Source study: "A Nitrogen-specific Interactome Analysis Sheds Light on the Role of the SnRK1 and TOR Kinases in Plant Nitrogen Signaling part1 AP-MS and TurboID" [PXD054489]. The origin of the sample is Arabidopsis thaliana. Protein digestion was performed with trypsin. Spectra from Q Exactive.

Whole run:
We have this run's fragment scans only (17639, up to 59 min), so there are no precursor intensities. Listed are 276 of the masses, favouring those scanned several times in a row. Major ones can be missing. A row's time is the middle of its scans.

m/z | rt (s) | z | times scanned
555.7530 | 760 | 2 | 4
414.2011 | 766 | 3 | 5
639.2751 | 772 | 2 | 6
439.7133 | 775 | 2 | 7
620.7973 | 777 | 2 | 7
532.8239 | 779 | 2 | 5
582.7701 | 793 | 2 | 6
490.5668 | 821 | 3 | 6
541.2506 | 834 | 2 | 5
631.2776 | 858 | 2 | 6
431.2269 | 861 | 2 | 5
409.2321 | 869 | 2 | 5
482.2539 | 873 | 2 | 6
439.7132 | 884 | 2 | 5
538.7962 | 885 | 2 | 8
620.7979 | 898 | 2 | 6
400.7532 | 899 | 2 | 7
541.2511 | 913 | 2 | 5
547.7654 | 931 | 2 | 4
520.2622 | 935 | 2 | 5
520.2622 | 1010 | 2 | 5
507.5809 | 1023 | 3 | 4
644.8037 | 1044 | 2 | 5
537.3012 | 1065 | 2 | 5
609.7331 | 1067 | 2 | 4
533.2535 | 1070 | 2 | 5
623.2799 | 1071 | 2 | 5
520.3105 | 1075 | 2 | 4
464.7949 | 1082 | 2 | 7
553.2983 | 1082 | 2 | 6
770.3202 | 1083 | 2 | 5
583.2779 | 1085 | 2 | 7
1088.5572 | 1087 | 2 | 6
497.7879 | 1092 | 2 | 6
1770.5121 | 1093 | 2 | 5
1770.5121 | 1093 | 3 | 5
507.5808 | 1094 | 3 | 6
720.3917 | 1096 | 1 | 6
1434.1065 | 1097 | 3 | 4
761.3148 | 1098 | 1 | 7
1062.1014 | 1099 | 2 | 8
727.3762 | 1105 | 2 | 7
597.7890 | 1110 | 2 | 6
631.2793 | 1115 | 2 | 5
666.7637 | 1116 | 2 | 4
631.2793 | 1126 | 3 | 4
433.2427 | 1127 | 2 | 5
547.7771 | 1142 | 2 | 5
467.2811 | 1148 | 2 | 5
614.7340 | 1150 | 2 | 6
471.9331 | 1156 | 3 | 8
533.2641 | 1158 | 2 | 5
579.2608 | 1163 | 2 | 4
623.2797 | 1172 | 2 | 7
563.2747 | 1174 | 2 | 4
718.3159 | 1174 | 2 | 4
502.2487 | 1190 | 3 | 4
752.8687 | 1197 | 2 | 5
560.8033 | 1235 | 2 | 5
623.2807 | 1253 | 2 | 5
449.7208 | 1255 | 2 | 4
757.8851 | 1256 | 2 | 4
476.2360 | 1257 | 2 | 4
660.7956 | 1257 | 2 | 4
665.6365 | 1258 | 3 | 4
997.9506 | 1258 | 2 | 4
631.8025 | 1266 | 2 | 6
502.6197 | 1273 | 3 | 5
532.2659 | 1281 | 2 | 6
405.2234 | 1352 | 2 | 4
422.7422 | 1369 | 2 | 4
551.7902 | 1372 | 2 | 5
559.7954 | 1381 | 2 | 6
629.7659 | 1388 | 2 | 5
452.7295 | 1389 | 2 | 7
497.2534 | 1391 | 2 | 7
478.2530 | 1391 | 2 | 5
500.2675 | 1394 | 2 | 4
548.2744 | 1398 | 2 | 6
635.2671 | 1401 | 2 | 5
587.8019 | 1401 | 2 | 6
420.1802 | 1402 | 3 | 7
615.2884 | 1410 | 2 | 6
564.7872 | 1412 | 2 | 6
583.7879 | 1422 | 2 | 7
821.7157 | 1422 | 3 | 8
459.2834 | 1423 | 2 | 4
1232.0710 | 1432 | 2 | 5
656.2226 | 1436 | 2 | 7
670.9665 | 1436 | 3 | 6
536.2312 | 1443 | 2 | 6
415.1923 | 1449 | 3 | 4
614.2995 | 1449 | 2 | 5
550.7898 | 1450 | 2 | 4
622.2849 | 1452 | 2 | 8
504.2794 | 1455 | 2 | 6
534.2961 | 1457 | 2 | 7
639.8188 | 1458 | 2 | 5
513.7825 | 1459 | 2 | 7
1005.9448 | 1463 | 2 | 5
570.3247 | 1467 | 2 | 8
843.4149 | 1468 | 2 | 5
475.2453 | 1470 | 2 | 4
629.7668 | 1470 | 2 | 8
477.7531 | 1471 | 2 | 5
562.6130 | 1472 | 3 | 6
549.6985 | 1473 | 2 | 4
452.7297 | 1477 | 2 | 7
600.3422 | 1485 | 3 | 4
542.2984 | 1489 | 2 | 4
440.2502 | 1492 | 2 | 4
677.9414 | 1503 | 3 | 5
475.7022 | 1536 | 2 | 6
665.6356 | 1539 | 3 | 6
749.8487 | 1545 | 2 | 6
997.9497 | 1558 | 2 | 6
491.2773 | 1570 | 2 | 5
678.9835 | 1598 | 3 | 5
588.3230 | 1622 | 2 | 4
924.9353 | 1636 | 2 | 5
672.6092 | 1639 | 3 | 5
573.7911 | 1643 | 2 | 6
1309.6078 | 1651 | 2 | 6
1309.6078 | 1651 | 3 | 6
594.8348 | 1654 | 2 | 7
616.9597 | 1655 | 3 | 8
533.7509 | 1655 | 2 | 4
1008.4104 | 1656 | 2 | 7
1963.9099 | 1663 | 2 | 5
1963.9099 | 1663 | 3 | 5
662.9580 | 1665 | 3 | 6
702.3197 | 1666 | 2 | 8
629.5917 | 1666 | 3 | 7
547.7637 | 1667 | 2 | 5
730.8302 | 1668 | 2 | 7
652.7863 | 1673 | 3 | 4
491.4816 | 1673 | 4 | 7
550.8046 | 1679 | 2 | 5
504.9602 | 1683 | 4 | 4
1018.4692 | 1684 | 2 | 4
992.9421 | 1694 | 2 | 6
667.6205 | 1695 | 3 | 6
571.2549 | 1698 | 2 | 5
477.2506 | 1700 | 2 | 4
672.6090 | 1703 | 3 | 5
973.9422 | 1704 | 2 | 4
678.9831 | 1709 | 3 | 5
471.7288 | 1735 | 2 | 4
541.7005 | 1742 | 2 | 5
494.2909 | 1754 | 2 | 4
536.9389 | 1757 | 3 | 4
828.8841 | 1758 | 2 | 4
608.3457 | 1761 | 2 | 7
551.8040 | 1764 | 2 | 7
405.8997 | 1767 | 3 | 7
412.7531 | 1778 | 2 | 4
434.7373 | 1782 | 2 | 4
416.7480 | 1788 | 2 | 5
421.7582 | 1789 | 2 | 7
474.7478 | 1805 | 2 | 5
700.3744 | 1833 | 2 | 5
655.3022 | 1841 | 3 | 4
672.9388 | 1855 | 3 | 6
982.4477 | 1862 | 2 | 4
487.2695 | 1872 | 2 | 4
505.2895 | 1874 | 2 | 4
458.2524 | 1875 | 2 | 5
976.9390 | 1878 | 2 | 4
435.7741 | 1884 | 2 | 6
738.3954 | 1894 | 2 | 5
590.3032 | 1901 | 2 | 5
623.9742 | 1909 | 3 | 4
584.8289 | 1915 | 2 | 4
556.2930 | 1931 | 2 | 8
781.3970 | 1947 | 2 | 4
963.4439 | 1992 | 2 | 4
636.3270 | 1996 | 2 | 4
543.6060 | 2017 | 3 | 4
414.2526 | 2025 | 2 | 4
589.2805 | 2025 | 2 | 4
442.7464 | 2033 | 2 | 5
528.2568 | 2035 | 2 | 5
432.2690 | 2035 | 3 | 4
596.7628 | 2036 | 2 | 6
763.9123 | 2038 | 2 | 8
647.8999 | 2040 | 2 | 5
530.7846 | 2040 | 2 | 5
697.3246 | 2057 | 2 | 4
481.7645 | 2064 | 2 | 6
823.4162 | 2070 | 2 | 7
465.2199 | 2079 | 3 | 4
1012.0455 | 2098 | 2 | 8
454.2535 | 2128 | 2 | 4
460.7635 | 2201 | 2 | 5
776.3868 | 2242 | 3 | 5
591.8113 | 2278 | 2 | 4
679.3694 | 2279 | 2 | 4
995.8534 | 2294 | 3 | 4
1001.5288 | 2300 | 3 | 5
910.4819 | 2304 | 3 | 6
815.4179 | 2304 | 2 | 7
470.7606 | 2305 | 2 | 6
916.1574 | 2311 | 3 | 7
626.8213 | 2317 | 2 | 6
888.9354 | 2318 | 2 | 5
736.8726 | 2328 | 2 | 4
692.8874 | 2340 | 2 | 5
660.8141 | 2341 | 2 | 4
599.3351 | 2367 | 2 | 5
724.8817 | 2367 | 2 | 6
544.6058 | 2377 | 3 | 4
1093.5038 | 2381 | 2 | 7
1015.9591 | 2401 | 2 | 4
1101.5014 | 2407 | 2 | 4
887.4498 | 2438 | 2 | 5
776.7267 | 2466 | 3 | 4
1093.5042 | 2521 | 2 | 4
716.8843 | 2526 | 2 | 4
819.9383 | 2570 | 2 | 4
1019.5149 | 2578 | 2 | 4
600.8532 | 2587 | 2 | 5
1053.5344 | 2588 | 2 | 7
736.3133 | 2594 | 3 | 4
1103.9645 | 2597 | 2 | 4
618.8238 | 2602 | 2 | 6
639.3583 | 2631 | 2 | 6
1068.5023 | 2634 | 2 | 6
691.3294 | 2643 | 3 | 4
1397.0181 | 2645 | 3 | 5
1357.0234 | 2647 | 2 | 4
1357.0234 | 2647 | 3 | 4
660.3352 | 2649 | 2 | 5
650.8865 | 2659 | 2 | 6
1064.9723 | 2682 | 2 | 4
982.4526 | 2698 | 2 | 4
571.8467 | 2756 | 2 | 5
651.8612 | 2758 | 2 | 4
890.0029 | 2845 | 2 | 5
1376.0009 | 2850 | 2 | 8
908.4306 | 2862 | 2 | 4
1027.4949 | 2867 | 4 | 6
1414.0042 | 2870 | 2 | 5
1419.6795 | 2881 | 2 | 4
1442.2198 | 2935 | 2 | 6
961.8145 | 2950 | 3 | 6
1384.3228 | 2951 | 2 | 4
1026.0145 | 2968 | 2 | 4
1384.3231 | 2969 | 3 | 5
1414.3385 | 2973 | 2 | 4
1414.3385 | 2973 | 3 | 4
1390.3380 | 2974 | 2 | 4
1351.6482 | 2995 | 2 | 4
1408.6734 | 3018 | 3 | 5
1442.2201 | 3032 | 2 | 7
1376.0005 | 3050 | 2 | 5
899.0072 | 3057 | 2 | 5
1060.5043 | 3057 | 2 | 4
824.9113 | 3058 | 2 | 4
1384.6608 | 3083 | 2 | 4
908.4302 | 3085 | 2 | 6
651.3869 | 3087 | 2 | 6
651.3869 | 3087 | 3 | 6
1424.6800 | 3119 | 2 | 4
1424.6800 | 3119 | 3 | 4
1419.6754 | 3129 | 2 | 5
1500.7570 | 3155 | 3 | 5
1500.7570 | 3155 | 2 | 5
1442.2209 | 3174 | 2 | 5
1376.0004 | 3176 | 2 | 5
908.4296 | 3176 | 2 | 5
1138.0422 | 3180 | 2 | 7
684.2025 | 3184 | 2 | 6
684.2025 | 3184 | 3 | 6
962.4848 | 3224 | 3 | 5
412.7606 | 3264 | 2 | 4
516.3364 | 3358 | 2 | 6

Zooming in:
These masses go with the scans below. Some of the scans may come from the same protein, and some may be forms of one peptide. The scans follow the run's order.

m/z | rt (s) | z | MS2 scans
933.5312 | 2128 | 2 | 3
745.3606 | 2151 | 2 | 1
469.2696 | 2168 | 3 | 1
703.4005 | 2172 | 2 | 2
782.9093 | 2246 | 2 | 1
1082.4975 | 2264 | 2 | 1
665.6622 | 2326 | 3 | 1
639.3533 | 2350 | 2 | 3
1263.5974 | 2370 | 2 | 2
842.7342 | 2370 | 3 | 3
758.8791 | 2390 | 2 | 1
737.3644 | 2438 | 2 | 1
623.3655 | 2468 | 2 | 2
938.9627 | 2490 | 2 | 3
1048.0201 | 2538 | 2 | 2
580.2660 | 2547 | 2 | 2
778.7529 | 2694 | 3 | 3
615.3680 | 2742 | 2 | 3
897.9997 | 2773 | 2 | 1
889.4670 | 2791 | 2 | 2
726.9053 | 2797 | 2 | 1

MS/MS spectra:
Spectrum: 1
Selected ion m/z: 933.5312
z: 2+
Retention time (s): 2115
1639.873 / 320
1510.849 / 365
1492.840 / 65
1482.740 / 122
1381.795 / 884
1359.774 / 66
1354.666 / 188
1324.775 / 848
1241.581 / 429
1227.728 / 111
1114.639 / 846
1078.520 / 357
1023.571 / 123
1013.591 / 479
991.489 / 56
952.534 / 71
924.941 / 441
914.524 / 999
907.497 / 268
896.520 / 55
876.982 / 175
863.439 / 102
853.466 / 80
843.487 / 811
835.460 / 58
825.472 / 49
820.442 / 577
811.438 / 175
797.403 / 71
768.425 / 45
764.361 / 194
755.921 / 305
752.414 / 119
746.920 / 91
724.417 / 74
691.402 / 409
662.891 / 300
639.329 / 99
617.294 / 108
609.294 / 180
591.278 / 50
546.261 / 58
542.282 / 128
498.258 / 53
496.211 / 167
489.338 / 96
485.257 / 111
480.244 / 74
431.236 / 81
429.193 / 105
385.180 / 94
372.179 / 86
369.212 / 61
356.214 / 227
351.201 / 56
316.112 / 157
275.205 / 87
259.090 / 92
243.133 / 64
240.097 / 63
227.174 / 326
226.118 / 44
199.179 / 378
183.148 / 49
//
Suggested sequence: IIEEGPITVAPQETIKK
Reliability: secure, 99%
Other candidates: -
Protein: Acetyl-CoA carboxylase 2 (ACC2, F4I1L3)
Peak labels: {"a2": 199.179, "internal-PQ": 226.118, "b2": 227.174, "internal-IE": 243.133, "internal-EE": 259.090, "y2": 275.205, "internal-EEG": 316.112, "b3": 356.214, "internal-GPIT": 369.212, "internal-IEEG": 429.193, "b4": 485.257, "y4": 489.338, "b5": 542.282, "b6": 639.329, "y12++": 662.891, "y13++": 691.402, "a7": 724.417, "y14-H2O++": 746.920, "b7": 752.414, "y14++": 755.921, "y15-H2O++": 811.438, "y15++": 820.442, "y7-H2O": 825.472, "y7": 843.487, "b8": 853.466, "y16++": 876.982, "y8-H2O": 896.520, "y8": 914.524, "b9": 952.534, "y9": 1013.591, "b10": 1023.571, "y10": 1114.639, "y11": 1227.728, "y12": 1324.775, "y13": 1381.795, "y14-H2O": 1492.840, "y14": 1510.849, "y15": 1639.873}

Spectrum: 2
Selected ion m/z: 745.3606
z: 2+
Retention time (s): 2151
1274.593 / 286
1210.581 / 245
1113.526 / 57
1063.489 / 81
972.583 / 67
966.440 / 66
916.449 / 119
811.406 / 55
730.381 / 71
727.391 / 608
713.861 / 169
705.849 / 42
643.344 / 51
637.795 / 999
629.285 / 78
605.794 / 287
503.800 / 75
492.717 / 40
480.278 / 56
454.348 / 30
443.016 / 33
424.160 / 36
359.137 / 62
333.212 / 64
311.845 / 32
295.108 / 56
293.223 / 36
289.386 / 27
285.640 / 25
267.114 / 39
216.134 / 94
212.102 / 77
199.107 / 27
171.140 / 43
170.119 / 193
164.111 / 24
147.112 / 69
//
Suggested sequence: SKPNM(+15.99)WSYFSVK
Reliability: secure, 99%
Other candidates: -
Protein: Acetyl-CoA carboxylase 2 (ACC2, F4I1L3)
Peak labels: {"y1": 147.112, "b2-NH3": 199.107, "internal-PN": 212.102, "b2": 216.134, "y3": 333.212, "internal-PNM(+15.99)": 359.137, "y4": 480.278, "y10-CH4SO++": 605.794, "y10-NH3++": 629.285, "y10++": 637.795, "y5": 643.344, "y6": 730.381, "y7": 916.449, "y8": 1063.489, "y9-CH4SO": 1113.526, "y10-CH4SO": 1210.581, "y10": 1274.593}

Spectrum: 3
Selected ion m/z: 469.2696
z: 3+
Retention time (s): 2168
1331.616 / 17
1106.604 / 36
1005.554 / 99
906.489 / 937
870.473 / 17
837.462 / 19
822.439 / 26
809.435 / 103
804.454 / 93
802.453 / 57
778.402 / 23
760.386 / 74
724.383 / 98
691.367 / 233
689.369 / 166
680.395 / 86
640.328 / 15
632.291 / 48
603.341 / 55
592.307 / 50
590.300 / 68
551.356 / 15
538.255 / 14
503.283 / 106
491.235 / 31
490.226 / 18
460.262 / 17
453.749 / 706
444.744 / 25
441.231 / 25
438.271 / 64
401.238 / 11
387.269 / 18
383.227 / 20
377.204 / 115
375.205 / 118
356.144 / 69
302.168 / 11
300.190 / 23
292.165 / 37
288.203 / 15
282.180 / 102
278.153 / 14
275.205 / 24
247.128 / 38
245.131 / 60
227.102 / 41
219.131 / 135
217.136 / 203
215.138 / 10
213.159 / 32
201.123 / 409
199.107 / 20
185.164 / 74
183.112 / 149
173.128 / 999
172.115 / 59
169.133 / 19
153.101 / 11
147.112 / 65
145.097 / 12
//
Suggested sequence: SLVTVPEEIYKK
Reliability: secure, 99%
Other candidates: -
Protein: Acetyl-CoA carboxylase 2 (ACC2, F4I1L3)
Peak labels: {"y1": 147.112, "a2": 173.128, "b2-H2O": 183.112, "internal-LV-CO": 185.164, "internal-PE-CO": 199.107, "b2": 201.123, "internal-LV": 213.159, "internal-PE": 227.102, "y2": 275.205, "b3-H2O": 282.180, "internal-YK": 292.165, "b3": 300.190, "internal-PEE": 356.144, "b4-H2O": 383.227, "b4": 401.238, "y3": 438.271, "y7-H2O++": 444.744, "y7++": 453.749, "y8++": 503.283, "y4": 551.356, "y10++": 603.341, "internal-PEEIY": 632.291, "y5": 680.395, "internal-PEEIYK": 760.386, "y6": 809.435, "y7": 906.489, "y8": 1005.554, "y9": 1106.604}

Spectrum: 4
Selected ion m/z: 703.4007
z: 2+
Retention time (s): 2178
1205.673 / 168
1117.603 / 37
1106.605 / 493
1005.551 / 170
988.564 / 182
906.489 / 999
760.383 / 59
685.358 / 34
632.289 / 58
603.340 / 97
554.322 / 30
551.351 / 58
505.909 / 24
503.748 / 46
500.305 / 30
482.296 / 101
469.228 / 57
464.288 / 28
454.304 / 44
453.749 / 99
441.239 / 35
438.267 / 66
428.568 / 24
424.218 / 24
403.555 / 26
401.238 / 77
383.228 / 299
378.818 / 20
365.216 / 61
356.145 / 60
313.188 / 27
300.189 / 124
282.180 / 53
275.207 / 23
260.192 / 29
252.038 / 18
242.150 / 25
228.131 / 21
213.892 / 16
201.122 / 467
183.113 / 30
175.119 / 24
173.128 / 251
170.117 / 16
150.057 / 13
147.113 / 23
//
Same neutral mass as scan 3, at another charge and at about the same time. Shared peaks include scan 3's y2, y3, y4, y7, y7++, y8, y9 and y10++.
Suggested sequence: SLVTVPEEIYKK
Reliability: secure, 99%
Other candidates: -
Protein: Acetyl-CoA carboxylase 2 (ACC2, F4I1L3)
Peak labels: {"y1": 147.113, "a2": 173.128, "b2-H2O": 183.113, "b2": 201.122, "y2": 275.207, "b3-H2O": 282.180, "b3": 300.189, "internal-PEE": 356.145, "b4-H2O": 383.228, "b4": 401.238, "y3": 438.267, "y7++": 453.749, "internal-PEEI": 469.228, "b5-H2O": 482.296, "b5": 500.305, "y4": 551.351, "y10++": 603.340, "internal-PEEIY": 632.289, "internal-PEEIYK": 760.383, "y7": 906.489, "y8": 1005.551, "y9": 1106.605, "y10": 1205.673}

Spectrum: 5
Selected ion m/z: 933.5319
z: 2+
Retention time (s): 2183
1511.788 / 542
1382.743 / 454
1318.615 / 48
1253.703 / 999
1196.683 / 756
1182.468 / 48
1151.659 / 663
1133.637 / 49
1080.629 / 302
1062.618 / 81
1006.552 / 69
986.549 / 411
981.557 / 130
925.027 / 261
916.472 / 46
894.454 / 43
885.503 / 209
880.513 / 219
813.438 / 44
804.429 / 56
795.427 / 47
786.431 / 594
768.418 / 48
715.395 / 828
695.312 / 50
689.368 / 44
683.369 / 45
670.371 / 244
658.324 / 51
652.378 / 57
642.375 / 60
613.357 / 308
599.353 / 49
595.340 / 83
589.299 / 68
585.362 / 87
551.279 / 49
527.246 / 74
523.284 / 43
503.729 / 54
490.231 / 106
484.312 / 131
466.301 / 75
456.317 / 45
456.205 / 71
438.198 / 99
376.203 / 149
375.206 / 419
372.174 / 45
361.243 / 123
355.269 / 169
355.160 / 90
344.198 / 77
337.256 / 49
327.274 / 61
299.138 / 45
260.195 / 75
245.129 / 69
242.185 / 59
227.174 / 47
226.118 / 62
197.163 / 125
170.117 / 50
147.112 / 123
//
Suggested sequence: KIIEEGPITVAPQETIK
Reliability: secure, 99%
Other candidates: -
Protein: Acetyl-CoA carboxylase 2 (ACC2, F4I1L3)
Peak labels: {"y1": 147.112, "internal-PQ": 226.118, "internal-II": 227.174, "b2": 242.185, "y2": 260.195, "a3": 327.274, "b3-H2O": 337.256, "internal-PQE": 355.160, "b3": 355.269, "y3": 361.243, "internal-IEE": 372.174, "internal-PQET": 456.205, "a4": 456.317, "b4-H2O": 466.301, "b4": 484.312, "a5": 585.362, "b5-H2O": 595.340, "b5": 613.357, "a6": 642.375, "b6": 670.371, "y13-NH3++": 683.369, "y6": 715.395, "y7-H2O": 768.418, "y7": 786.431, "b15-NH3++": 795.427, "y15-NH3++": 804.429, "b8": 880.513, "y8": 885.503, "b9": 981.557, "y9": 986.549, "b10-H2O": 1062.618, "b10": 1080.629, "b11": 1151.659, "y11": 1196.683, "y12": 1253.703, "y13": 1382.743, "y14": 1511.788}

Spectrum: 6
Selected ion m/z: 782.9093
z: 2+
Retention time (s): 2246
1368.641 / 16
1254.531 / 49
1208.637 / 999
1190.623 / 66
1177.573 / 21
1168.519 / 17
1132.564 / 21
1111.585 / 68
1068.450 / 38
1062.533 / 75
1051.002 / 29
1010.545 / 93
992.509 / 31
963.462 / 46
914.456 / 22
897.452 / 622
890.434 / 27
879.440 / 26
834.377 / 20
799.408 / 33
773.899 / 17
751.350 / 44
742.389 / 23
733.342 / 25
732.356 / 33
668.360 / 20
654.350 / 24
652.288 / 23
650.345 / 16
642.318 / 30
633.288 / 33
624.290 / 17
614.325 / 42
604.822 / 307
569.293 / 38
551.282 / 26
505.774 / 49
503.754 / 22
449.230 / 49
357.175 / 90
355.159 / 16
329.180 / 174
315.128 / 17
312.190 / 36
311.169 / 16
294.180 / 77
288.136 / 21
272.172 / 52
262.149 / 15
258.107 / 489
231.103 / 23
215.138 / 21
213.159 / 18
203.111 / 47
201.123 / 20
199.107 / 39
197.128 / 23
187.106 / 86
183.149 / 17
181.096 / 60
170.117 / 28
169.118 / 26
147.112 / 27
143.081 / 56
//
Suggested sequence: AADVPTLPWSGSHVK
Reliability: secure, 99%
Other candidates: -
Protein: Acetyl-CoA carboxylase 2 (ACC2, F4I1L3) (or a close relative)
Peak labels: {"b2": 143.081, "y1": 147.112, "internal-PT-H2O": 181.096, "internal-VP": 197.128, "internal-PT": 199.107, "internal-TL": 215.138, "b3": 258.107, "internal-PTL-H2O": 294.180, "internal-PTL": 312.190, "a4": 329.180, "b4": 357.175, "y8++": 449.230, "y9++": 505.774, "y11++": 604.822, "y6": 614.325, "b7-H2O": 650.345, "y12++": 654.350, "b7": 668.360, "parent-H2O++": 773.899, "y8-H2O": 879.440, "y8": 897.452, "y9": 1010.545, "y10": 1111.585, "y11-H2O": 1190.623, "y11": 1208.637}

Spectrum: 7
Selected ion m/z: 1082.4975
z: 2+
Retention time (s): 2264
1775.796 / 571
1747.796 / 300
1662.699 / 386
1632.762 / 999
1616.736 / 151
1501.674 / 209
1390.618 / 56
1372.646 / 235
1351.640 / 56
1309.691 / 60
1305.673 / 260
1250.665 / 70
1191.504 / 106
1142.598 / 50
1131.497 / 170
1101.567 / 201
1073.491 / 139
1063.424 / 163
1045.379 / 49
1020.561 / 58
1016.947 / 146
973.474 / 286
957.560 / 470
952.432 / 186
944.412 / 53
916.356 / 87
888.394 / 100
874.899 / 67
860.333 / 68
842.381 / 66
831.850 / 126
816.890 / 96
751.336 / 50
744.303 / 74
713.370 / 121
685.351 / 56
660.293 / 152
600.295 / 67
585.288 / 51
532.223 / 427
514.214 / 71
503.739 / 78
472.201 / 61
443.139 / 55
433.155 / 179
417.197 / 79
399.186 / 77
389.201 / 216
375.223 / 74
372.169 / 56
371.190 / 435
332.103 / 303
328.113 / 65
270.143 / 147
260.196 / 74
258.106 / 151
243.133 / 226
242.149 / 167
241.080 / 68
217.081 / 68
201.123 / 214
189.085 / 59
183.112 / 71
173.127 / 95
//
Suggested sequence: VTSEDPDDGFKPTSGEIQEL
Reliability: secure, 99%
Other candidates: -
Protein: Acetyl-CoA carboxylase 2 (ACC2, F4I1L3)
Peak labels: {"a2": 173.127, "b2-H2O": 183.112, "internal-TS": 189.085, "b2": 201.123, "internal-SE": 217.081, "internal-IQ": 242.149, "y2-H2O": 243.133, "internal-QE": 258.106, "b3-H2O": 270.143, "internal-DPD": 328.113, "y3-H2O": 371.190, "y3-NH3": 372.169, "y3": 389.201, "b4-H2O": 399.186, "b4": 417.197, "internal-TSED": 433.155, "internal-DPDD": 443.139, "internal-PTSGE": 472.201, "b5-H2O": 514.214, "b5": 532.223, "internal-PTSGEI": 585.288, "internal-PDDGFK": 660.293, "b7": 744.303, "y15++": 816.890, "b16++": 831.850, "b17++": 888.394, "b9": 916.356, "b18++": 952.432, "y9": 973.474, "b19++": 1016.947, "b10": 1063.424, "parent-H2O++": 1073.491, "y10": 1101.567, "b11": 1191.504, "y12": 1305.673, "y15": 1632.762, "b16": 1662.699, "y16": 1747.796, "b17": 1775.796}

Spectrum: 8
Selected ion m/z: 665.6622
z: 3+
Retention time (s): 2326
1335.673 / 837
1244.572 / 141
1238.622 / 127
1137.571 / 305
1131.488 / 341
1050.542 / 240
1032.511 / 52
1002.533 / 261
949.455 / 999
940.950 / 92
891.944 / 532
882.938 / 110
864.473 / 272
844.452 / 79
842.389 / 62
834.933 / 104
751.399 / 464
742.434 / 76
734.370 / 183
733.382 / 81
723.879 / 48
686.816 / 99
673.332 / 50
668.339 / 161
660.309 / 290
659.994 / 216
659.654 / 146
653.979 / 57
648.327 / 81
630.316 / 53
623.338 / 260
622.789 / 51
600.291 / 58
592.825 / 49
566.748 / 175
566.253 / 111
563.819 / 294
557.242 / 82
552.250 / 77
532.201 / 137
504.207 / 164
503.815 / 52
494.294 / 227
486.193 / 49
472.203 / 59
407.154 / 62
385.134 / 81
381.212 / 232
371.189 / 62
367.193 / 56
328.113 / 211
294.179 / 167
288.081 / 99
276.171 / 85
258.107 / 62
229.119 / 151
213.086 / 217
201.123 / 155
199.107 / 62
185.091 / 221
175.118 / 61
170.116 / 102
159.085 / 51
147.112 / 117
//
Suggested sequence: PDDGFKPTSGEIQELSFK
Reliability: secure, 99%
Other candidates: -
Protein: Acetyl-CoA carboxylase 2 (ACC2, F4I1L3)
Peak labels: {"y1": 147.112, "a2": 185.091, "internal-PT": 199.107, "internal-LS": 201.123, "b2": 213.086, "internal-QE": 258.107, "y2-H2O": 276.171, "internal-DDG": 288.081, "y2": 294.179, "b3": 328.113, "y6-H2O++": 367.193, "internal-EIQ": 371.189, "y3": 381.212, "b4": 385.134, "internal-PTSGE": 472.203, "y4": 494.294, "a5": 504.207, "b5": 532.201, "b11-H2O++": 557.242, "b11++": 566.253, "b12++": 622.789, "y5": 623.338, "parent-H2O+++": 659.654, "parent-H2O+++ isotope": 659.994, "y12++": 668.339, "b13++": 686.816, "y13-NH3++": 723.879, "y6-H2O": 733.382, "y6-NH3": 734.370, "y6": 751.399, "b16-H2O++": 842.389, "y7": 864.473, "y16-H2O++": 882.938, "y16++": 891.944, "y17-NH3++": 940.950, "y17++": 949.455, "y9": 1050.542, "b11": 1131.488, "y10": 1137.571, "y11": 1238.622, "b12": 1244.572, "y12": 1335.673}

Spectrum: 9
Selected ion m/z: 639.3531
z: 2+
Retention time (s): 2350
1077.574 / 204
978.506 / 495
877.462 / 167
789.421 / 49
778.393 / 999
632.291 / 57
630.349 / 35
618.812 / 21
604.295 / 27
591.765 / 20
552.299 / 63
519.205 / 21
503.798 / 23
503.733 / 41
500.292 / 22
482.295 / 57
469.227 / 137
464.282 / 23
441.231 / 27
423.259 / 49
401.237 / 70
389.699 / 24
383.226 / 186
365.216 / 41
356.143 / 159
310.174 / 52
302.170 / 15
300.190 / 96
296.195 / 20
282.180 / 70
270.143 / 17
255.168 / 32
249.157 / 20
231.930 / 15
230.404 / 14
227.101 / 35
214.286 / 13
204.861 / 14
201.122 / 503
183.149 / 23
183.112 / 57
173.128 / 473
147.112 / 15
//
Against scan 4, this peptide measures about 128.10 Da lighter. Recurring here: scan 4's b2, b3, b4 and y1. Shifted by that mass, divided by the ion's charge: that scan's y3 to 310.174 (y2 here), y4 to 423.259 (y3 here), y7 to 778.393 (y6 here), y7++ to 389.699 (y6++ here), y8 to 877.462 (y7 here).
Suggested sequence: SLVTVPEEIYK
Reliability: secure, 99%
Other candidates: -
Protein: Acetyl-CoA carboxylase 2 (ACC2, F4I1L3)
Peak labels: {"y1": 147.112, "a2": 173.128, "b2-H2O": 183.112, "b2": 201.122, "internal-PE": 227.101, "b3-H2O": 282.180, "b3": 300.190, "y2": 310.174, "internal-PEE": 356.143, "b4-H2O": 383.226, "y6++": 389.699, "b4": 401.237, "y3": 423.259, "internal-PEEI": 469.227, "b5-H2O": 482.295, "y4": 552.299, "parent-H2O++": 630.349, "internal-PEEIY": 632.291, "y6": 778.393, "y7": 877.462, "y8": 978.506, "y9": 1077.574}

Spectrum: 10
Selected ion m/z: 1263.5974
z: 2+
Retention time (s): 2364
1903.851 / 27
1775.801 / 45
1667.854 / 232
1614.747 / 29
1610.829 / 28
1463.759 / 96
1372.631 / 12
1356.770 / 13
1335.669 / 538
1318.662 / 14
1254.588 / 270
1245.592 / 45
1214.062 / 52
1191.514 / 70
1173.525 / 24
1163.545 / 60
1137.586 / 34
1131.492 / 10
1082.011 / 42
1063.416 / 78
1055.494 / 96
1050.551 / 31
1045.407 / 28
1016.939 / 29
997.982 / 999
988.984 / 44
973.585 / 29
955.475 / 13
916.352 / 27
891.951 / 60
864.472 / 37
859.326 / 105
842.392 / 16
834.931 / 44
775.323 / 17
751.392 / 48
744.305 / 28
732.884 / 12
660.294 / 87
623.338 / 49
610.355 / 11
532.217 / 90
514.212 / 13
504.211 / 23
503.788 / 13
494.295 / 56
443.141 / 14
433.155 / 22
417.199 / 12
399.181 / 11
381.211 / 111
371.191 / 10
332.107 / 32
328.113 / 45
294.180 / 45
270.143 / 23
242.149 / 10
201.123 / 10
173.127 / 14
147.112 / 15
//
Against scan 7, this peptide measures about 362.20 Da heavier. Shared peaks include that scan's b4, b5, b7, b9, b10, b11, b17 and b19++. Moved by the same mass, divided by the ion's charge: that scan's y3 to 751.392 (y6 here), y9 to 1335.669 (y12 here), y10 to 1463.759 (y13 here), y12 to 1667.854 (y15 here), y15++ to 997.982 (y18++ here).
Suggested sequence: VTSEDPDDGFKPTSGEIQELSFK
Reliability: secure, 99%
Other candidates: -
Protein: Acetyl-CoA carboxylase 2 (ACC2, F4I1L3)
Peak labels: {"y1": 147.112, "a2": 173.127, "b2": 201.123, "internal-IQ": 242.149, "b3-H2O": 270.143, "y2": 294.180, "internal-DPD": 328.113, "internal-SED": 332.107, "internal-EIQ": 371.191, "y3": 381.211, "b4-H2O": 399.181, "b4": 417.199, "internal-TSED": 433.155, "internal-DPDD": 443.141, "y4": 494.295, "b5-H2O": 514.212, "b5": 532.217, "y5": 623.338, "internal-PDDGFK": 660.294, "b7": 744.305, "y6": 751.392, "b8": 859.326, "y7": 864.472, "y16++": 891.951, "b9": 916.352, "y18-H2O++": 988.984, "y18++": 997.982, "b19++": 1016.939, "b10-H2O": 1045.407, "y9": 1050.551, "y19++": 1055.494, "b10": 1063.416, "y10": 1137.586, "y21++": 1163.545, "b11": 1191.514, "y22++": 1214.062, "parent-H2O++": 1254.588, "y12-NH3": 1318.662, "y12": 1335.669, "y13": 1463.759, "y14": 1610.829, "y15": 1667.854, "b17": 1775.801, "b18": 1903.851}

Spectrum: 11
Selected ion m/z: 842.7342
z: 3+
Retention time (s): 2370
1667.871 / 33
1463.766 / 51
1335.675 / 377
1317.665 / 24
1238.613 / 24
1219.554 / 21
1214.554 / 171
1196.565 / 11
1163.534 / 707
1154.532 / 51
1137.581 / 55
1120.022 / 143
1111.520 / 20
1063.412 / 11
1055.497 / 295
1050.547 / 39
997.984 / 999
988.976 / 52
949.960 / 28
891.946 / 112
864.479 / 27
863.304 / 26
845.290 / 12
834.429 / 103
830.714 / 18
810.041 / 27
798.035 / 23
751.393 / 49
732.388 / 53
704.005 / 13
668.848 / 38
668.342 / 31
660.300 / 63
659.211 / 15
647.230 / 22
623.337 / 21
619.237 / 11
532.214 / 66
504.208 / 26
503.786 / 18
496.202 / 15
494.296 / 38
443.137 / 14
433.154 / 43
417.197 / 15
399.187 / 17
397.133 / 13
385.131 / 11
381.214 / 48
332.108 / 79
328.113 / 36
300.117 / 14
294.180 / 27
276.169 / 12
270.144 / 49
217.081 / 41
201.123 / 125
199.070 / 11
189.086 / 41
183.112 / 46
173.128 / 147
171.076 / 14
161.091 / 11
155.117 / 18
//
Same neutral mass as scan 10, at another charge and at about the same time. The peaks in common include scan 10's y10, y12, y13, y15, y16++, y18++, y19++ and y21++.
Suggested sequence: VTSEDPDDGFKPTSGEIQELSFK
Reliability: secure, 99%
Other candidates: -
Protein: Acetyl-CoA carboxylase 2 (ACC2, F4I1L3)
Peak labels: {"internal-TS-CO": 161.091, "internal-TS-H2O": 171.076, "a2": 173.128, "b2-H2O": 183.112, "internal-TS": 189.086, "internal-SE-H2O": 199.070, "b2": 201.123, "internal-SE": 217.081, "b3-H2O": 270.144, "y2-H2O": 276.169, "y2": 294.180, "internal-DPD": 328.113, "internal-SED": 332.108, "y3": 381.214, "b4-H2O": 399.187, "b4": 417.197, "internal-TSED": 433.154, "internal-DPDD": 443.137, "y4": 494.296, "y5": 623.337, "internal-PDDGFK": 660.300, "y12++": 668.342, "y12++ isotope": 668.848, "y13++": 732.388, "y6": 751.393, "y15++": 834.429, "y7": 864.479, "y16++": 891.946, "y18-H2O++": 988.976, "y18++": 997.984, "y9": 1050.547, "y19++": 1055.497, "b10": 1063.412, "y20++": 1120.022, "y10": 1137.581, "y21-H2O++": 1154.532, "y21++": 1163.534, "y11": 1238.613, "y12-H2O": 1317.665, "y12": 1335.675, "y13": 1463.766, "y15": 1667.871}

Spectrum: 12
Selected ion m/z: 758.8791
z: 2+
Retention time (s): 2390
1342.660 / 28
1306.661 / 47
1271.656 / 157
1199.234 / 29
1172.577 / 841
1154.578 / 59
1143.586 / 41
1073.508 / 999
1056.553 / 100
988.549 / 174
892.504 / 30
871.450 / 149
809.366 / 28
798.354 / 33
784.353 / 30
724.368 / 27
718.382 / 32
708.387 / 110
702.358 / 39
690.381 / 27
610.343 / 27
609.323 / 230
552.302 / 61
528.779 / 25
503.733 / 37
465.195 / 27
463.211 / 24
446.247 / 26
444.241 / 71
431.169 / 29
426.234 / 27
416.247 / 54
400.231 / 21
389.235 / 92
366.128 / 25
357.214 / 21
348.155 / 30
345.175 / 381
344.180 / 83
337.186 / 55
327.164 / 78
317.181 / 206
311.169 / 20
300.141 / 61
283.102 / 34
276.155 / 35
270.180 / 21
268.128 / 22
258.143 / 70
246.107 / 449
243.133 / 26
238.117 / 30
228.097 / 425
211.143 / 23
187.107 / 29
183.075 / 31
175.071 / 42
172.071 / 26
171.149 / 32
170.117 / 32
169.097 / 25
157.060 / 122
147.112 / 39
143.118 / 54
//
Suggested sequence: SSAVVSDYVGYLEK
Reliability: secure, 99%
Other candidates: -
Protein: Acetyl-CoA carboxylase 2 (ACC2, F4I1L3)
Peak labels: {"y1": 147.112, "b2-H2O": 157.060, "internal-VS-H2O": 169.097, "b2": 175.071, "internal-VS": 187.107, "b3-H2O": 228.097, "internal-LE": 243.133, "b3": 246.107, "y2-H2O": 258.143, "internal-AVV": 270.180, "y2": 276.155, "a4": 317.181, "b4-H2O": 327.164, "b4": 345.175, "internal-SAVV": 357.214, "internal-SDY": 366.128, "y3": 389.235, "a5": 416.247, "b5-H2O": 426.234, "b5": 444.241, "internal-VSDY": 465.195, "y4": 552.302, "y5": 609.323, "y6-H2O": 690.381, "y6": 708.387, "b8": 809.366, "y7": 871.450, "y9": 1073.508, "y10-H2O": 1154.578, "y10": 1172.577, "y11": 1271.656, "y12": 1342.660}

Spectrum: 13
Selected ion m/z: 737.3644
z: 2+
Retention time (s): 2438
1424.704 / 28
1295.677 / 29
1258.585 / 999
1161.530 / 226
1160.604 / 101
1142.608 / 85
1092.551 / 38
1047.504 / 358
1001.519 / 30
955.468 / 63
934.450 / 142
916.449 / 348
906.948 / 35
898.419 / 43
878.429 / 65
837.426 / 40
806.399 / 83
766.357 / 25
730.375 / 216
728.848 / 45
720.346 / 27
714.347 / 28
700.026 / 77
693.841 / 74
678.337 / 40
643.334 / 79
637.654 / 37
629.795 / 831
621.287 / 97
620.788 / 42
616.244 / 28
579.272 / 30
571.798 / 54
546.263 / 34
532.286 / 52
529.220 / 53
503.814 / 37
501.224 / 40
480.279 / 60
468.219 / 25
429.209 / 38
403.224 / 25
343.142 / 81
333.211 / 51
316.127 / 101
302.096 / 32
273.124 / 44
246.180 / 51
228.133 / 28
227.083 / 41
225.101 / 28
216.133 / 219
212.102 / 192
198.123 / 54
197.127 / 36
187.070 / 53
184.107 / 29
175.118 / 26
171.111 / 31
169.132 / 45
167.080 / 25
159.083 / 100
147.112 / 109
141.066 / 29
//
Against scan 2, the neutral mass is about 15.99 Da lighter. Recurring here: scan 2's b2, y1, y3, y4, y5, y6 and y7. Moved by the same mass, divided by the ion's charge: that scan's y10 to 1258.585, y10++ to 629.795.
Suggested sequence: SKPNMWSYFSVK
Reliability: secure, 99%
Other candidates: -
Protein: Acetyl-CoA carboxylase 2 (ACC2, F4I1L3)
Peak labels: {"y1": 147.112, "internal-PN-CO": 184.107, "b2-H2O": 198.123, "internal-PN": 212.102, "b2": 216.133, "y2": 246.180, "y3": 333.211, "internal-PNM": 343.142, "y4": 480.279, "internal-PNMW": 529.220, "y10-H2O++": 620.788, "y10-NH3++": 621.287, "y10++": 629.795, "y5": 643.334, "y11++": 693.841, "parent-NH3++": 728.848, "y6": 730.375, "y7": 916.449, "y9": 1161.530, "y10": 1258.585}

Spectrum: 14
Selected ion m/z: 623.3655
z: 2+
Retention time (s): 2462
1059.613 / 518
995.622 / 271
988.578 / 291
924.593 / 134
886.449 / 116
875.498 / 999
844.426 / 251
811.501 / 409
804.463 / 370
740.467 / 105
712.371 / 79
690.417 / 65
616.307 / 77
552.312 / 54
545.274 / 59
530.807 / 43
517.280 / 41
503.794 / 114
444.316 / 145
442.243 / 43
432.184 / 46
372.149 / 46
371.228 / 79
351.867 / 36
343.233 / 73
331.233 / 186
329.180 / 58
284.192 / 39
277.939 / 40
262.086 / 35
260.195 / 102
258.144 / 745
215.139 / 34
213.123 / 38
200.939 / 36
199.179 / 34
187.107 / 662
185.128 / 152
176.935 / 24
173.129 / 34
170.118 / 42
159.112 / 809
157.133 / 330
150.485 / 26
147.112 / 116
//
Suggested sequence: SVAIANM(+15.99)VLALK
Reliability: secure, 99%
Other candidates: -
Protein: Acetyl-CoA carboxylase 2 (ACC2, F4I1L3)
Peak labels: {"y1": 147.112, "internal-AI-CO": 157.133, "a2": 159.112, "internal-AI": 185.128, "b2": 187.107, "b3": 258.144, "y2": 260.195, "internal-NM(+15.99)": 262.086, "y3": 331.233, "a4": 343.233, "b4": 371.228, "y4": 444.316, "y6": 690.417, "y7-CH4SO": 740.467, "y7": 804.463, "y8-CH4SO": 811.501, "y8": 875.498, "y9": 988.578, "y10-CH4SO": 995.622, "y10": 1059.613}

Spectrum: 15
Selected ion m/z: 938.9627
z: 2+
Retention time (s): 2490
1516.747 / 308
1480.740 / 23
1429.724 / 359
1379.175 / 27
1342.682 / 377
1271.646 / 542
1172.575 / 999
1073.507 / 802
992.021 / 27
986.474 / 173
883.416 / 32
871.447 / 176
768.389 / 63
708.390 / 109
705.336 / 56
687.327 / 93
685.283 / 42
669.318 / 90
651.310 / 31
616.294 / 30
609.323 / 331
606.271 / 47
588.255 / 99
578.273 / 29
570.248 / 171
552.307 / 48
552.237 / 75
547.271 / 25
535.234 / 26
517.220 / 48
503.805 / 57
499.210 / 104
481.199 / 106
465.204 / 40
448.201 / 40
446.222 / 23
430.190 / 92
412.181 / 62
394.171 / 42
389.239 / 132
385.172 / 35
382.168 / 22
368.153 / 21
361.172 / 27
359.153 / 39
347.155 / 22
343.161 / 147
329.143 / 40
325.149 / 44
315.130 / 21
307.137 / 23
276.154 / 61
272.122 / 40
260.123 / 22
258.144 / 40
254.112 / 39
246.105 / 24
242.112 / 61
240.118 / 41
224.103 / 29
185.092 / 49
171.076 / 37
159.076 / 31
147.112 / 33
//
Against scan 12, this peptide measures about 360.17 Da heavier. The peaks in common include scan 12's y4, y5, y6, y7, y9, y10, y11 and y12. Moved by the same mass: scan 12's b2 to 535.234 (b6 here), b3 to 606.271 (b7 here), b4 to 705.336 (b8 here).
Suggested sequence: ASTTSSAVVSDYVGYLEK
Reliability: secure, 99%
Other candidates: -
Protein: Acetyl-CoA carboxylase 2 (ACC2, F4I1L3)
Peak labels: {"y1": 147.112, "b2": 159.076, "b3-H2O": 242.112, "internal-SSA": 246.105, "y2-H2O": 258.144, "b3": 260.123, "y2": 276.154, "b4-H2O": 343.161, "internal-TSSA": 347.155, "b4": 361.172, "y3": 389.239, "b5-H2O": 430.190, "b5": 448.201, "b6-H2O": 517.220, "b6": 535.234, "y4": 552.307, "y10-NH3++": 578.273, "b7-H2O": 588.255, "b7": 606.271, "y5": 609.323, "b8-H2O": 687.327, "b8": 705.336, "y6": 708.390, "y7": 871.447, "y8": 986.474, "y9": 1073.507, "y10": 1172.575, "y11": 1271.646, "y12": 1342.682, "y13": 1429.724, "y14": 1516.747}

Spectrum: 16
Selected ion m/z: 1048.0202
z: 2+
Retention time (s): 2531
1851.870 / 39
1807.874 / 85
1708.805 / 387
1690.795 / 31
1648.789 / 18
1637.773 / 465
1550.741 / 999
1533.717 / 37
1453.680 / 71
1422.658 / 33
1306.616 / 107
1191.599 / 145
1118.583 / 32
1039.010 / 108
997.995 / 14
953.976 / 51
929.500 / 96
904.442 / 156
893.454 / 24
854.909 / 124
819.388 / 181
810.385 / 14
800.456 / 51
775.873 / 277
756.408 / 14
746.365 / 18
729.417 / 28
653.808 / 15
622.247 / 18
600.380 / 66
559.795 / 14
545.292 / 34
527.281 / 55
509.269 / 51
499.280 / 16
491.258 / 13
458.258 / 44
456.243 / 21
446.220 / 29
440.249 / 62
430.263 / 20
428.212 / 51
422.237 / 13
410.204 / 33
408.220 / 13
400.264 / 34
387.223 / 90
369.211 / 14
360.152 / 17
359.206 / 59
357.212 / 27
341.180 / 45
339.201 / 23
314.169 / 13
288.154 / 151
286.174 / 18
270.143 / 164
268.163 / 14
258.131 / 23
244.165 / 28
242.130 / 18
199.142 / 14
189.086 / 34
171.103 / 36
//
Suggested sequence: TSVVASPFDFDEAESLRPK
Reliability: secure, 99%
Other candidates: -
Protein: Acetyl-CoA carboxylase 2 (ACC2, F4I1L3)
Peak labels: {"b2": 189.086, "internal-VV": 199.142, "y2": 244.165, "internal-SVV-H2O": 268.163, "b3-H2O": 270.143, "internal-SVV": 286.174, "b3": 288.154, "internal-SVVA": 357.212, "internal-PFD": 360.152, "b4-H2O": 369.211, "b4": 387.223, "y3": 400.264, "a5": 430.263, "b5-H2O": 440.249, "b5": 458.258, "b6-H2O": 527.281, "b6": 545.292, "y5": 600.380, "internal-PFDFD": 622.247, "y11++": 653.808, "y6": 729.417, "y13++": 775.873, "y7": 800.456, "y14-H2O++": 810.385, "y14++": 819.388, "y15++": 854.909, "b9": 904.442, "y8": 929.500, "y17++": 953.976, "parent-H2O++": 1039.010, "y10": 1191.599, "y11": 1306.616, "y12": 1453.680, "y13-NH3": 1533.717, "y13": 1550.741, "y14": 1637.773, "y15-H2O": 1690.795, "y15": 1708.805, "y16": 1807.874, "b17": 1851.870}

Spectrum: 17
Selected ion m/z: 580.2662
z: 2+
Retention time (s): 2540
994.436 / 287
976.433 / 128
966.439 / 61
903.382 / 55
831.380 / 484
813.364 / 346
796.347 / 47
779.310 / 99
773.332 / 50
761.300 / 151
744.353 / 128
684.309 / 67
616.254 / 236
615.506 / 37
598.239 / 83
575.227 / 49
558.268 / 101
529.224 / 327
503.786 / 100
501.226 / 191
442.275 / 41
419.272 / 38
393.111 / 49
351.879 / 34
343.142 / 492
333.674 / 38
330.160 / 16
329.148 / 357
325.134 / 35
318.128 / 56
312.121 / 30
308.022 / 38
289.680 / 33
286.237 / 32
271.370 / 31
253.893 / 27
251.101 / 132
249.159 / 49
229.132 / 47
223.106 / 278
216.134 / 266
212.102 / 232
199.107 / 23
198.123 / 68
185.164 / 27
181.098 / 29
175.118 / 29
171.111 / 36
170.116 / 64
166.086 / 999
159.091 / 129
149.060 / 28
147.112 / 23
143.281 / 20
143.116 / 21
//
Suggested sequence: SKPNMWSYF
Reliability: secure, 99%
Other candidates: -
Protein: Acetyl-CoA carboxylase 2 (ACC2, F4I1L3)
Peak labels: {"imm(W)": 159.091, "y1": 166.086, "b2-H2O": 198.123, "b2-NH3": 199.107, "internal-PN": 212.102, "b2": 216.134, "internal-SY-CO": 223.106, "internal-SY": 251.101, "internal-MW": 318.128, "y2": 329.148, "internal-PNM": 343.142, "internal-PNMW": 529.224, "b5": 558.268, "internal-PNMWS": 616.254, "b6": 744.353, "internal-PNMWSY": 779.310, "b7-H2O": 813.364, "b7": 831.380, "b8-H2O": 976.433, "b8": 994.436}

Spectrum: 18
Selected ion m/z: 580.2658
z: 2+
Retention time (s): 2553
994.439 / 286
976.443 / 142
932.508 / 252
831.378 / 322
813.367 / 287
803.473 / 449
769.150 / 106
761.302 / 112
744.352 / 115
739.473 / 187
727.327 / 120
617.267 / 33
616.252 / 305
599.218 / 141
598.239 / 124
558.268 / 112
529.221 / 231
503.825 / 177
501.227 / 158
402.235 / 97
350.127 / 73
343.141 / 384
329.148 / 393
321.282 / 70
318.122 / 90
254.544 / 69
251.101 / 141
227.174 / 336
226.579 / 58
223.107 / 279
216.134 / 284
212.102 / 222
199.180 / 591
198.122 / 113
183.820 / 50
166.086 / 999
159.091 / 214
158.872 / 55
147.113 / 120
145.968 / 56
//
The same precursor as scan 17 and at about the same time. Shared peaks include scan 17's b2, b5, b6, b7, b8, y1 and y2.
Suggested sequence: SKPNMWSYF
Reliability: secure, 99%
Other candidates: -
Protein: Acetyl-CoA carboxylase 2 (ACC2, F4I1L3)
Peak labels: {"imm(W)": 159.091, "y1": 166.086, "b2-H2O": 198.122, "internal-PN": 212.102, "b2": 216.134, "internal-SY-CO": 223.107, "internal-SY": 251.101, "y2": 329.148, "internal-PNM": 343.141, "internal-PNMW": 529.221, "b5": 558.268, "internal-PNMWS": 616.252, "b6-NH3": 727.327, "b6": 744.352, "b7-H2O": 813.367, "b7": 831.378, "b8": 994.439}

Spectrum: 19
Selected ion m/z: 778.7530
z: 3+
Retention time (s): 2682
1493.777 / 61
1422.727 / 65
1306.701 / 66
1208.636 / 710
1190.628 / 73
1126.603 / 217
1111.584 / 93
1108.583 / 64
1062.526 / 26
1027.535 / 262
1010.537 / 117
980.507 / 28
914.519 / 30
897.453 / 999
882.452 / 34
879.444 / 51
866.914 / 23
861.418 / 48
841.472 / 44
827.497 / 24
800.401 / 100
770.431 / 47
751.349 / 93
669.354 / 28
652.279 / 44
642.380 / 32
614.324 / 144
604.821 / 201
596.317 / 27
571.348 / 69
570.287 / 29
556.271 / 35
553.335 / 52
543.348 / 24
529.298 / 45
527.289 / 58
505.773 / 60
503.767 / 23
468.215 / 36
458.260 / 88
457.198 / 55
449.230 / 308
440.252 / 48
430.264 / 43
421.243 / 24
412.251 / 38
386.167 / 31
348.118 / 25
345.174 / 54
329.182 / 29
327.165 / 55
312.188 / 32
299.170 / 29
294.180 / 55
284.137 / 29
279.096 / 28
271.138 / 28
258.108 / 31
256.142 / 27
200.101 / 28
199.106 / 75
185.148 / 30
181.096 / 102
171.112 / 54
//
Relative to scan 6, this peptide measures about 769.43 Da heavier. Shared peaks include that scan's y6, y8, y8++, y9, y9++, y10, y11 and y11++. Shifted by that mass: scan 6's b3 to 1027.535 (b11 here), b4 to 1126.603 (b12 here).
Suggested sequence: IGSSLIAQAADVPTLPWSGSHVK
Reliability: secure, 99%
Other candidates: -
Protein: Acetyl-CoA carboxylase 2 (ACC2, F4I1L3) (or a close relative)
Peak labels: {"b2": 171.112, "internal-PT-H2O": 181.096, "internal-PT": 199.106, "internal-AQ": 200.101, "internal-PW-CO": 256.142, "internal-AAD": 258.108, "internal-AQA": 271.138, "internal-PW": 284.137, "internal-PTL-H2O": 294.180, "internal-PTL": 312.188, "b4-H2O": 327.165, "b4": 345.174, "internal-QAAD": 386.167, "a5": 430.264, "b5-H2O": 440.252, "y8++": 449.230, "b5": 458.260, "y9++": 505.773, "y5": 527.289, "a6": 543.348, "b6-H2O": 553.335, "b6": 571.348, "y6-H2O": 596.317, "y11++": 604.821, "y6": 614.324, "b7": 642.380, "internal-PWSGSH": 652.279, "b8": 770.431, "y7": 800.401, "b9": 841.472, "y8-H2O": 879.444, "y17++": 882.452, "y8": 897.453, "y9": 1010.537, "b11": 1027.535, "b12-H2O": 1108.583, "y10": 1111.584, "b12": 1126.603, "y11-H2O": 1190.628, "y11": 1208.636, "b14-H2O": 1306.701, "y13": 1422.727, "y14": 1493.777}

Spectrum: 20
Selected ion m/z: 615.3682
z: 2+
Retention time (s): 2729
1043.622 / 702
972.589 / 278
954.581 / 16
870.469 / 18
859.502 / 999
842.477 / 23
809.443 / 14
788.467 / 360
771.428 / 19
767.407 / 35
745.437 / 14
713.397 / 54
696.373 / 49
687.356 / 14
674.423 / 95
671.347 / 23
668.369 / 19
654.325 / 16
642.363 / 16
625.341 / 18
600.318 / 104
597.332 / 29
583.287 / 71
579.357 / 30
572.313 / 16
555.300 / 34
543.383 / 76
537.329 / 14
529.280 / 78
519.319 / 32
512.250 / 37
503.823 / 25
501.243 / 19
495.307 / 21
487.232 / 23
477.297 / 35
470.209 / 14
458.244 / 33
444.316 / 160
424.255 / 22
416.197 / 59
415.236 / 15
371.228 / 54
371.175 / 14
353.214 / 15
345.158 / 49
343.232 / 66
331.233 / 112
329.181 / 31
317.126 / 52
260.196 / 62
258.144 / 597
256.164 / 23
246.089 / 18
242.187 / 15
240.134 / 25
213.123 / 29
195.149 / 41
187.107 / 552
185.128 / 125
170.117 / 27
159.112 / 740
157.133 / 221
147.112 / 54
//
Compared with scan 14, this peptide measures about 15.99 Da lighter. The peaks in common include scan 14's b2, b3, b4, y1, y2, y3 and y4. Shifted by that mass: that scan's y6 to 674.423, y7 to 788.467, y8 to 859.502, y9 to 972.589, y10 to 1043.622.
Suggested sequence: SVAIANMVLALK
Reliability: secure, 99%
Other candidates: -
Protein: Acetyl-CoA carboxylase 2 (ACC2, F4I1L3)
Peak labels: {"y1": 147.112, "internal-AI-CO": 157.133, "a2": 159.112, "internal-AI": 185.128, "b2": 187.107, "b3-H2O": 240.134, "y2-H2O": 242.187, "internal-NM": 246.089, "internal-AIA": 256.164, "b3": 258.144, "y2": 260.196, "internal-ANM": 317.126, "y3": 331.233, "a4": 343.232, "internal-NMV": 345.158, "b4-H2O": 353.214, "b4": 371.228, "internal-MVLA": 415.236, "internal-ANMV": 416.197, "b5-H2O": 424.255, "y4": 444.316, "internal-NMVL": 458.244, "y5": 543.383, "y6": 674.423, "y7": 788.467, "y8-NH3": 842.477, "y8": 859.502, "y9": 972.589, "y10": 1043.622}

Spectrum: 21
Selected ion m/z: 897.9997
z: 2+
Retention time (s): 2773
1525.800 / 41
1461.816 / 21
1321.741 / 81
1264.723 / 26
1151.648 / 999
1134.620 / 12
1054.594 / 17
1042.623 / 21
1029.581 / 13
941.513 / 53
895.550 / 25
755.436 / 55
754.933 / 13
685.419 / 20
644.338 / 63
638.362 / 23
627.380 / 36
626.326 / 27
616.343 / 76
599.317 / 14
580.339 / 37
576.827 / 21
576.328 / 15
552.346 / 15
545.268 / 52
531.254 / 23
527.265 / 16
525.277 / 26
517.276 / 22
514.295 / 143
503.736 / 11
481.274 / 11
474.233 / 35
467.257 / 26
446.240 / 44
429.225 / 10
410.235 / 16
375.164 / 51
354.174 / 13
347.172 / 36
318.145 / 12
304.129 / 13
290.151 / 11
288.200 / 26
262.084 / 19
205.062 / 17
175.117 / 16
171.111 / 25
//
Suggested sequence: VAVGM(+15.99)GIPLWQIPEIR
Reliability: uncertain, 50%
Other candidates: VAVGM(+15.99)GIPLWQIPELR (uncertain, 50%)
I/L variants: identical fragment masses.
Protein: Acetyl-CoA carboxylase 2 (ACC2, F4I1L3) (or a close relative)
Peak labels under the best match: {"b2": 171.111, "y1": 175.117, "internal-GM(+15.99)": 205.062, "internal-GM(+15.99)G": 262.084, "y2": 288.200, "internal-VGM(+15.99)": 304.129, "internal-M(+15.99)GI": 318.145, "internal-AVGM(+15.99)": 375.164, "b5-CH4SO": 410.235, "a5": 446.240, "b6-CH4SO": 467.257, "b5": 474.233, "y4": 514.295, "internal-PLWQ": 525.277, "b6": 531.254, "y9++": 576.328, "b7-CH4SO": 580.339, "a7": 616.343, "b7-H2O": 626.326, "y5": 627.380, "internal-PLWQI": 638.362, "b7": 644.338, "y6": 755.436, "y7": 941.513, "y8": 1054.594, "y9-NH3": 1134.620, "y9": 1151.648, "y10": 1264.723, "y11": 1321.741, "y13-CH4SO": 1461.816, "y13": 1525.800}

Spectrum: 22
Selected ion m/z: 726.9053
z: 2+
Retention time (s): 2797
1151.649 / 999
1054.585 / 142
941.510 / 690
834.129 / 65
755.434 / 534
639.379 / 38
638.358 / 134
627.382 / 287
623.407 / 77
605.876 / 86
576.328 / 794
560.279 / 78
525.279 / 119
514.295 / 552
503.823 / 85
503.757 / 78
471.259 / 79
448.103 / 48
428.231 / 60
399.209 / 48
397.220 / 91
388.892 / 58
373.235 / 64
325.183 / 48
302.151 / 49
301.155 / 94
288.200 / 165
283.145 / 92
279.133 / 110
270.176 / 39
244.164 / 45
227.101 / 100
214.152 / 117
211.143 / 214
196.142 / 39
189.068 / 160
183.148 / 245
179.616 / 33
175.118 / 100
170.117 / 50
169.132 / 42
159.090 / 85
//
Suggested sequence: MGIPLWQIPEIR
Reliability: uncertain, 50%
Other candidates: MGIPLWQIPELR (uncertain, 50%)
I/L variants: identical fragment masses.
Protein: Acetyl-CoA carboxylase 2 (ACC2, F4I1L3) (or a close relative)
Peak labels under the best match: {"imm(W)": 159.090, "y1": 175.118, "internal-IP-CO": 183.148, "b2": 189.068, "internal-IP": 211.143, "internal-PE": 227.101, "y2": 288.200, "b3": 302.151, "internal-PLW": 397.220, "b4": 399.209, "y7++": 471.259, "y4": 514.295, "internal-PLWQ": 525.279, "y9++": 576.328, "y5": 627.382, "internal-PLWQI": 638.358, "y6": 755.434, "y7": 941.510, "y8": 1054.585, "y9": 1151.649}

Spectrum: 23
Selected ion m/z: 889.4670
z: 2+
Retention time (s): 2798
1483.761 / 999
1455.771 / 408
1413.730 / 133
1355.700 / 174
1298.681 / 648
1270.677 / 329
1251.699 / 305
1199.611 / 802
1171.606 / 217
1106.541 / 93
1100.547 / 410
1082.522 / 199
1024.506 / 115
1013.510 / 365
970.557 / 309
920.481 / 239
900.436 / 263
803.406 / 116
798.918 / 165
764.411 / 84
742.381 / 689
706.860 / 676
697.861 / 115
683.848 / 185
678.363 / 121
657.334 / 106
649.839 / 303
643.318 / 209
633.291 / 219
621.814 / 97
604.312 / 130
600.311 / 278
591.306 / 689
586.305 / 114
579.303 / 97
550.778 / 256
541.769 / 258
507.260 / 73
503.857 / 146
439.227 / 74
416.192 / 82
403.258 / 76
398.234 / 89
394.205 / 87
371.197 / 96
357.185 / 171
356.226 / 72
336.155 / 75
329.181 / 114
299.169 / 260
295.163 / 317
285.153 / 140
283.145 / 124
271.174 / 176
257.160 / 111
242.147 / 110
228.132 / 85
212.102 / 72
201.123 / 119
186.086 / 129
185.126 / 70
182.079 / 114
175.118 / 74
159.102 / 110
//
Suggested sequence: AERPPWYLSVVGGALY
Reliability: secure, 99%
Other candidates: -
Protein: Acetyl-CoA carboxylase 2 (ACC2, F4I1L3) (or a close relative)
Peak labels: {"y1": 182.079, "internal-AL": 185.126, "internal-GGA": 186.086, "internal-LS": 201.123, "internal-GAL": 242.147, "internal-VGGA": 285.153, "y2": 295.163, "internal-GGAL": 299.169, "b3": 357.185, "b8++": 507.260, "b9-H2O++": 541.769, "b9++": 550.778, "y6": 579.303, "b10-H2O++": 591.306, "b10++": 600.311, "b11++": 649.839, "internal-PPWYL": 657.334, "b12++": 678.363, "b13-H2O++": 697.861, "b13++": 706.860, "b14++": 742.381, "b15++": 798.918, "b7": 900.436, "b8": 1013.510, "b9-H2O": 1082.522, "b9": 1100.547, "b10": 1199.611, "a11": 1270.677, "b11": 1298.681, "b12": 1355.700, "a14": 1455.771, "b14": 1483.761}

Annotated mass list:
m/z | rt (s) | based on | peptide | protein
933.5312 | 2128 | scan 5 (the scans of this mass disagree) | KIIEEGPITVAPQETIK | ACC2
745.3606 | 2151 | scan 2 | SKPNM(+15.99)WSYFSVK | ACC2
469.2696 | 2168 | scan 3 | SLVTVPEEIYKK | ACC2
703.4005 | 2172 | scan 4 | SLVTVPEEIYKK | ACC2
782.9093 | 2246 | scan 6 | AADVPTLPWSGSHVK | ACC2 (or a close relative)
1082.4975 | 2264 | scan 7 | VTSEDPDDGFKPTSGEIQEL | ACC2
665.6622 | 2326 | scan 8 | PDDGFKPTSGEIQELSFK | ACC2
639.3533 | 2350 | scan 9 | SLVTVPEEIYK | ACC2
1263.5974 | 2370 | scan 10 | VTSEDPDDGFKPTSGEIQELSFK | ACC2
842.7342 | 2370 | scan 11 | VTSEDPDDGFKPTSGEIQELSFK | ACC2
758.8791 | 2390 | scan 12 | SSAVVSDYVGYLEK | ACC2
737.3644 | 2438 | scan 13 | SKPNMWSYFSVK | ACC2
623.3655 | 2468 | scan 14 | SVAIANM(+15.99)VLALK | ACC2
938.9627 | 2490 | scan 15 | ASTTSSAVVSDYVGYLEK | ACC2
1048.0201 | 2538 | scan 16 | TSVVASPFDFDEAESLRPK | ACC2
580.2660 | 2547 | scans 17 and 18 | SKPNMWSYF | ACC2
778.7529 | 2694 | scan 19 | IGSSLIAQAADVPTLPWSGSHVK | ACC2 (or a close relative)
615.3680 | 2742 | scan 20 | SVAIANMVLALK | ACC2
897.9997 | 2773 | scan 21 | VAVGM(+15.99)GIPLWQIPEIR (I or L uncertain) | ACC2 (or a close relative)
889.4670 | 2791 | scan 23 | AERPPWYLSVVGGALY | ACC2 (or a close relative)
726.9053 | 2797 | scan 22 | MGIPLWQIPEIR (I or L uncertain) | ACC2 (or a close relative)

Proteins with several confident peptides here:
- Scans 1, 2, 3, 4, 5, 6, 7, 8, 9, 10, 11, 12, 13, 14, 15, 16, 17, 18, 19, 20, 21, 22 and 23: 18 peptides of Acetyl-CoA carboxylase 2 (ACC2, F4I1L3). These scans cover residues 265-287, 293-304, 402-419, 479-494, 511-529, 537-571, 595-606, 650-665 and 667-684 of its 2355 residues. 5 of the peptides could also come from a close relative.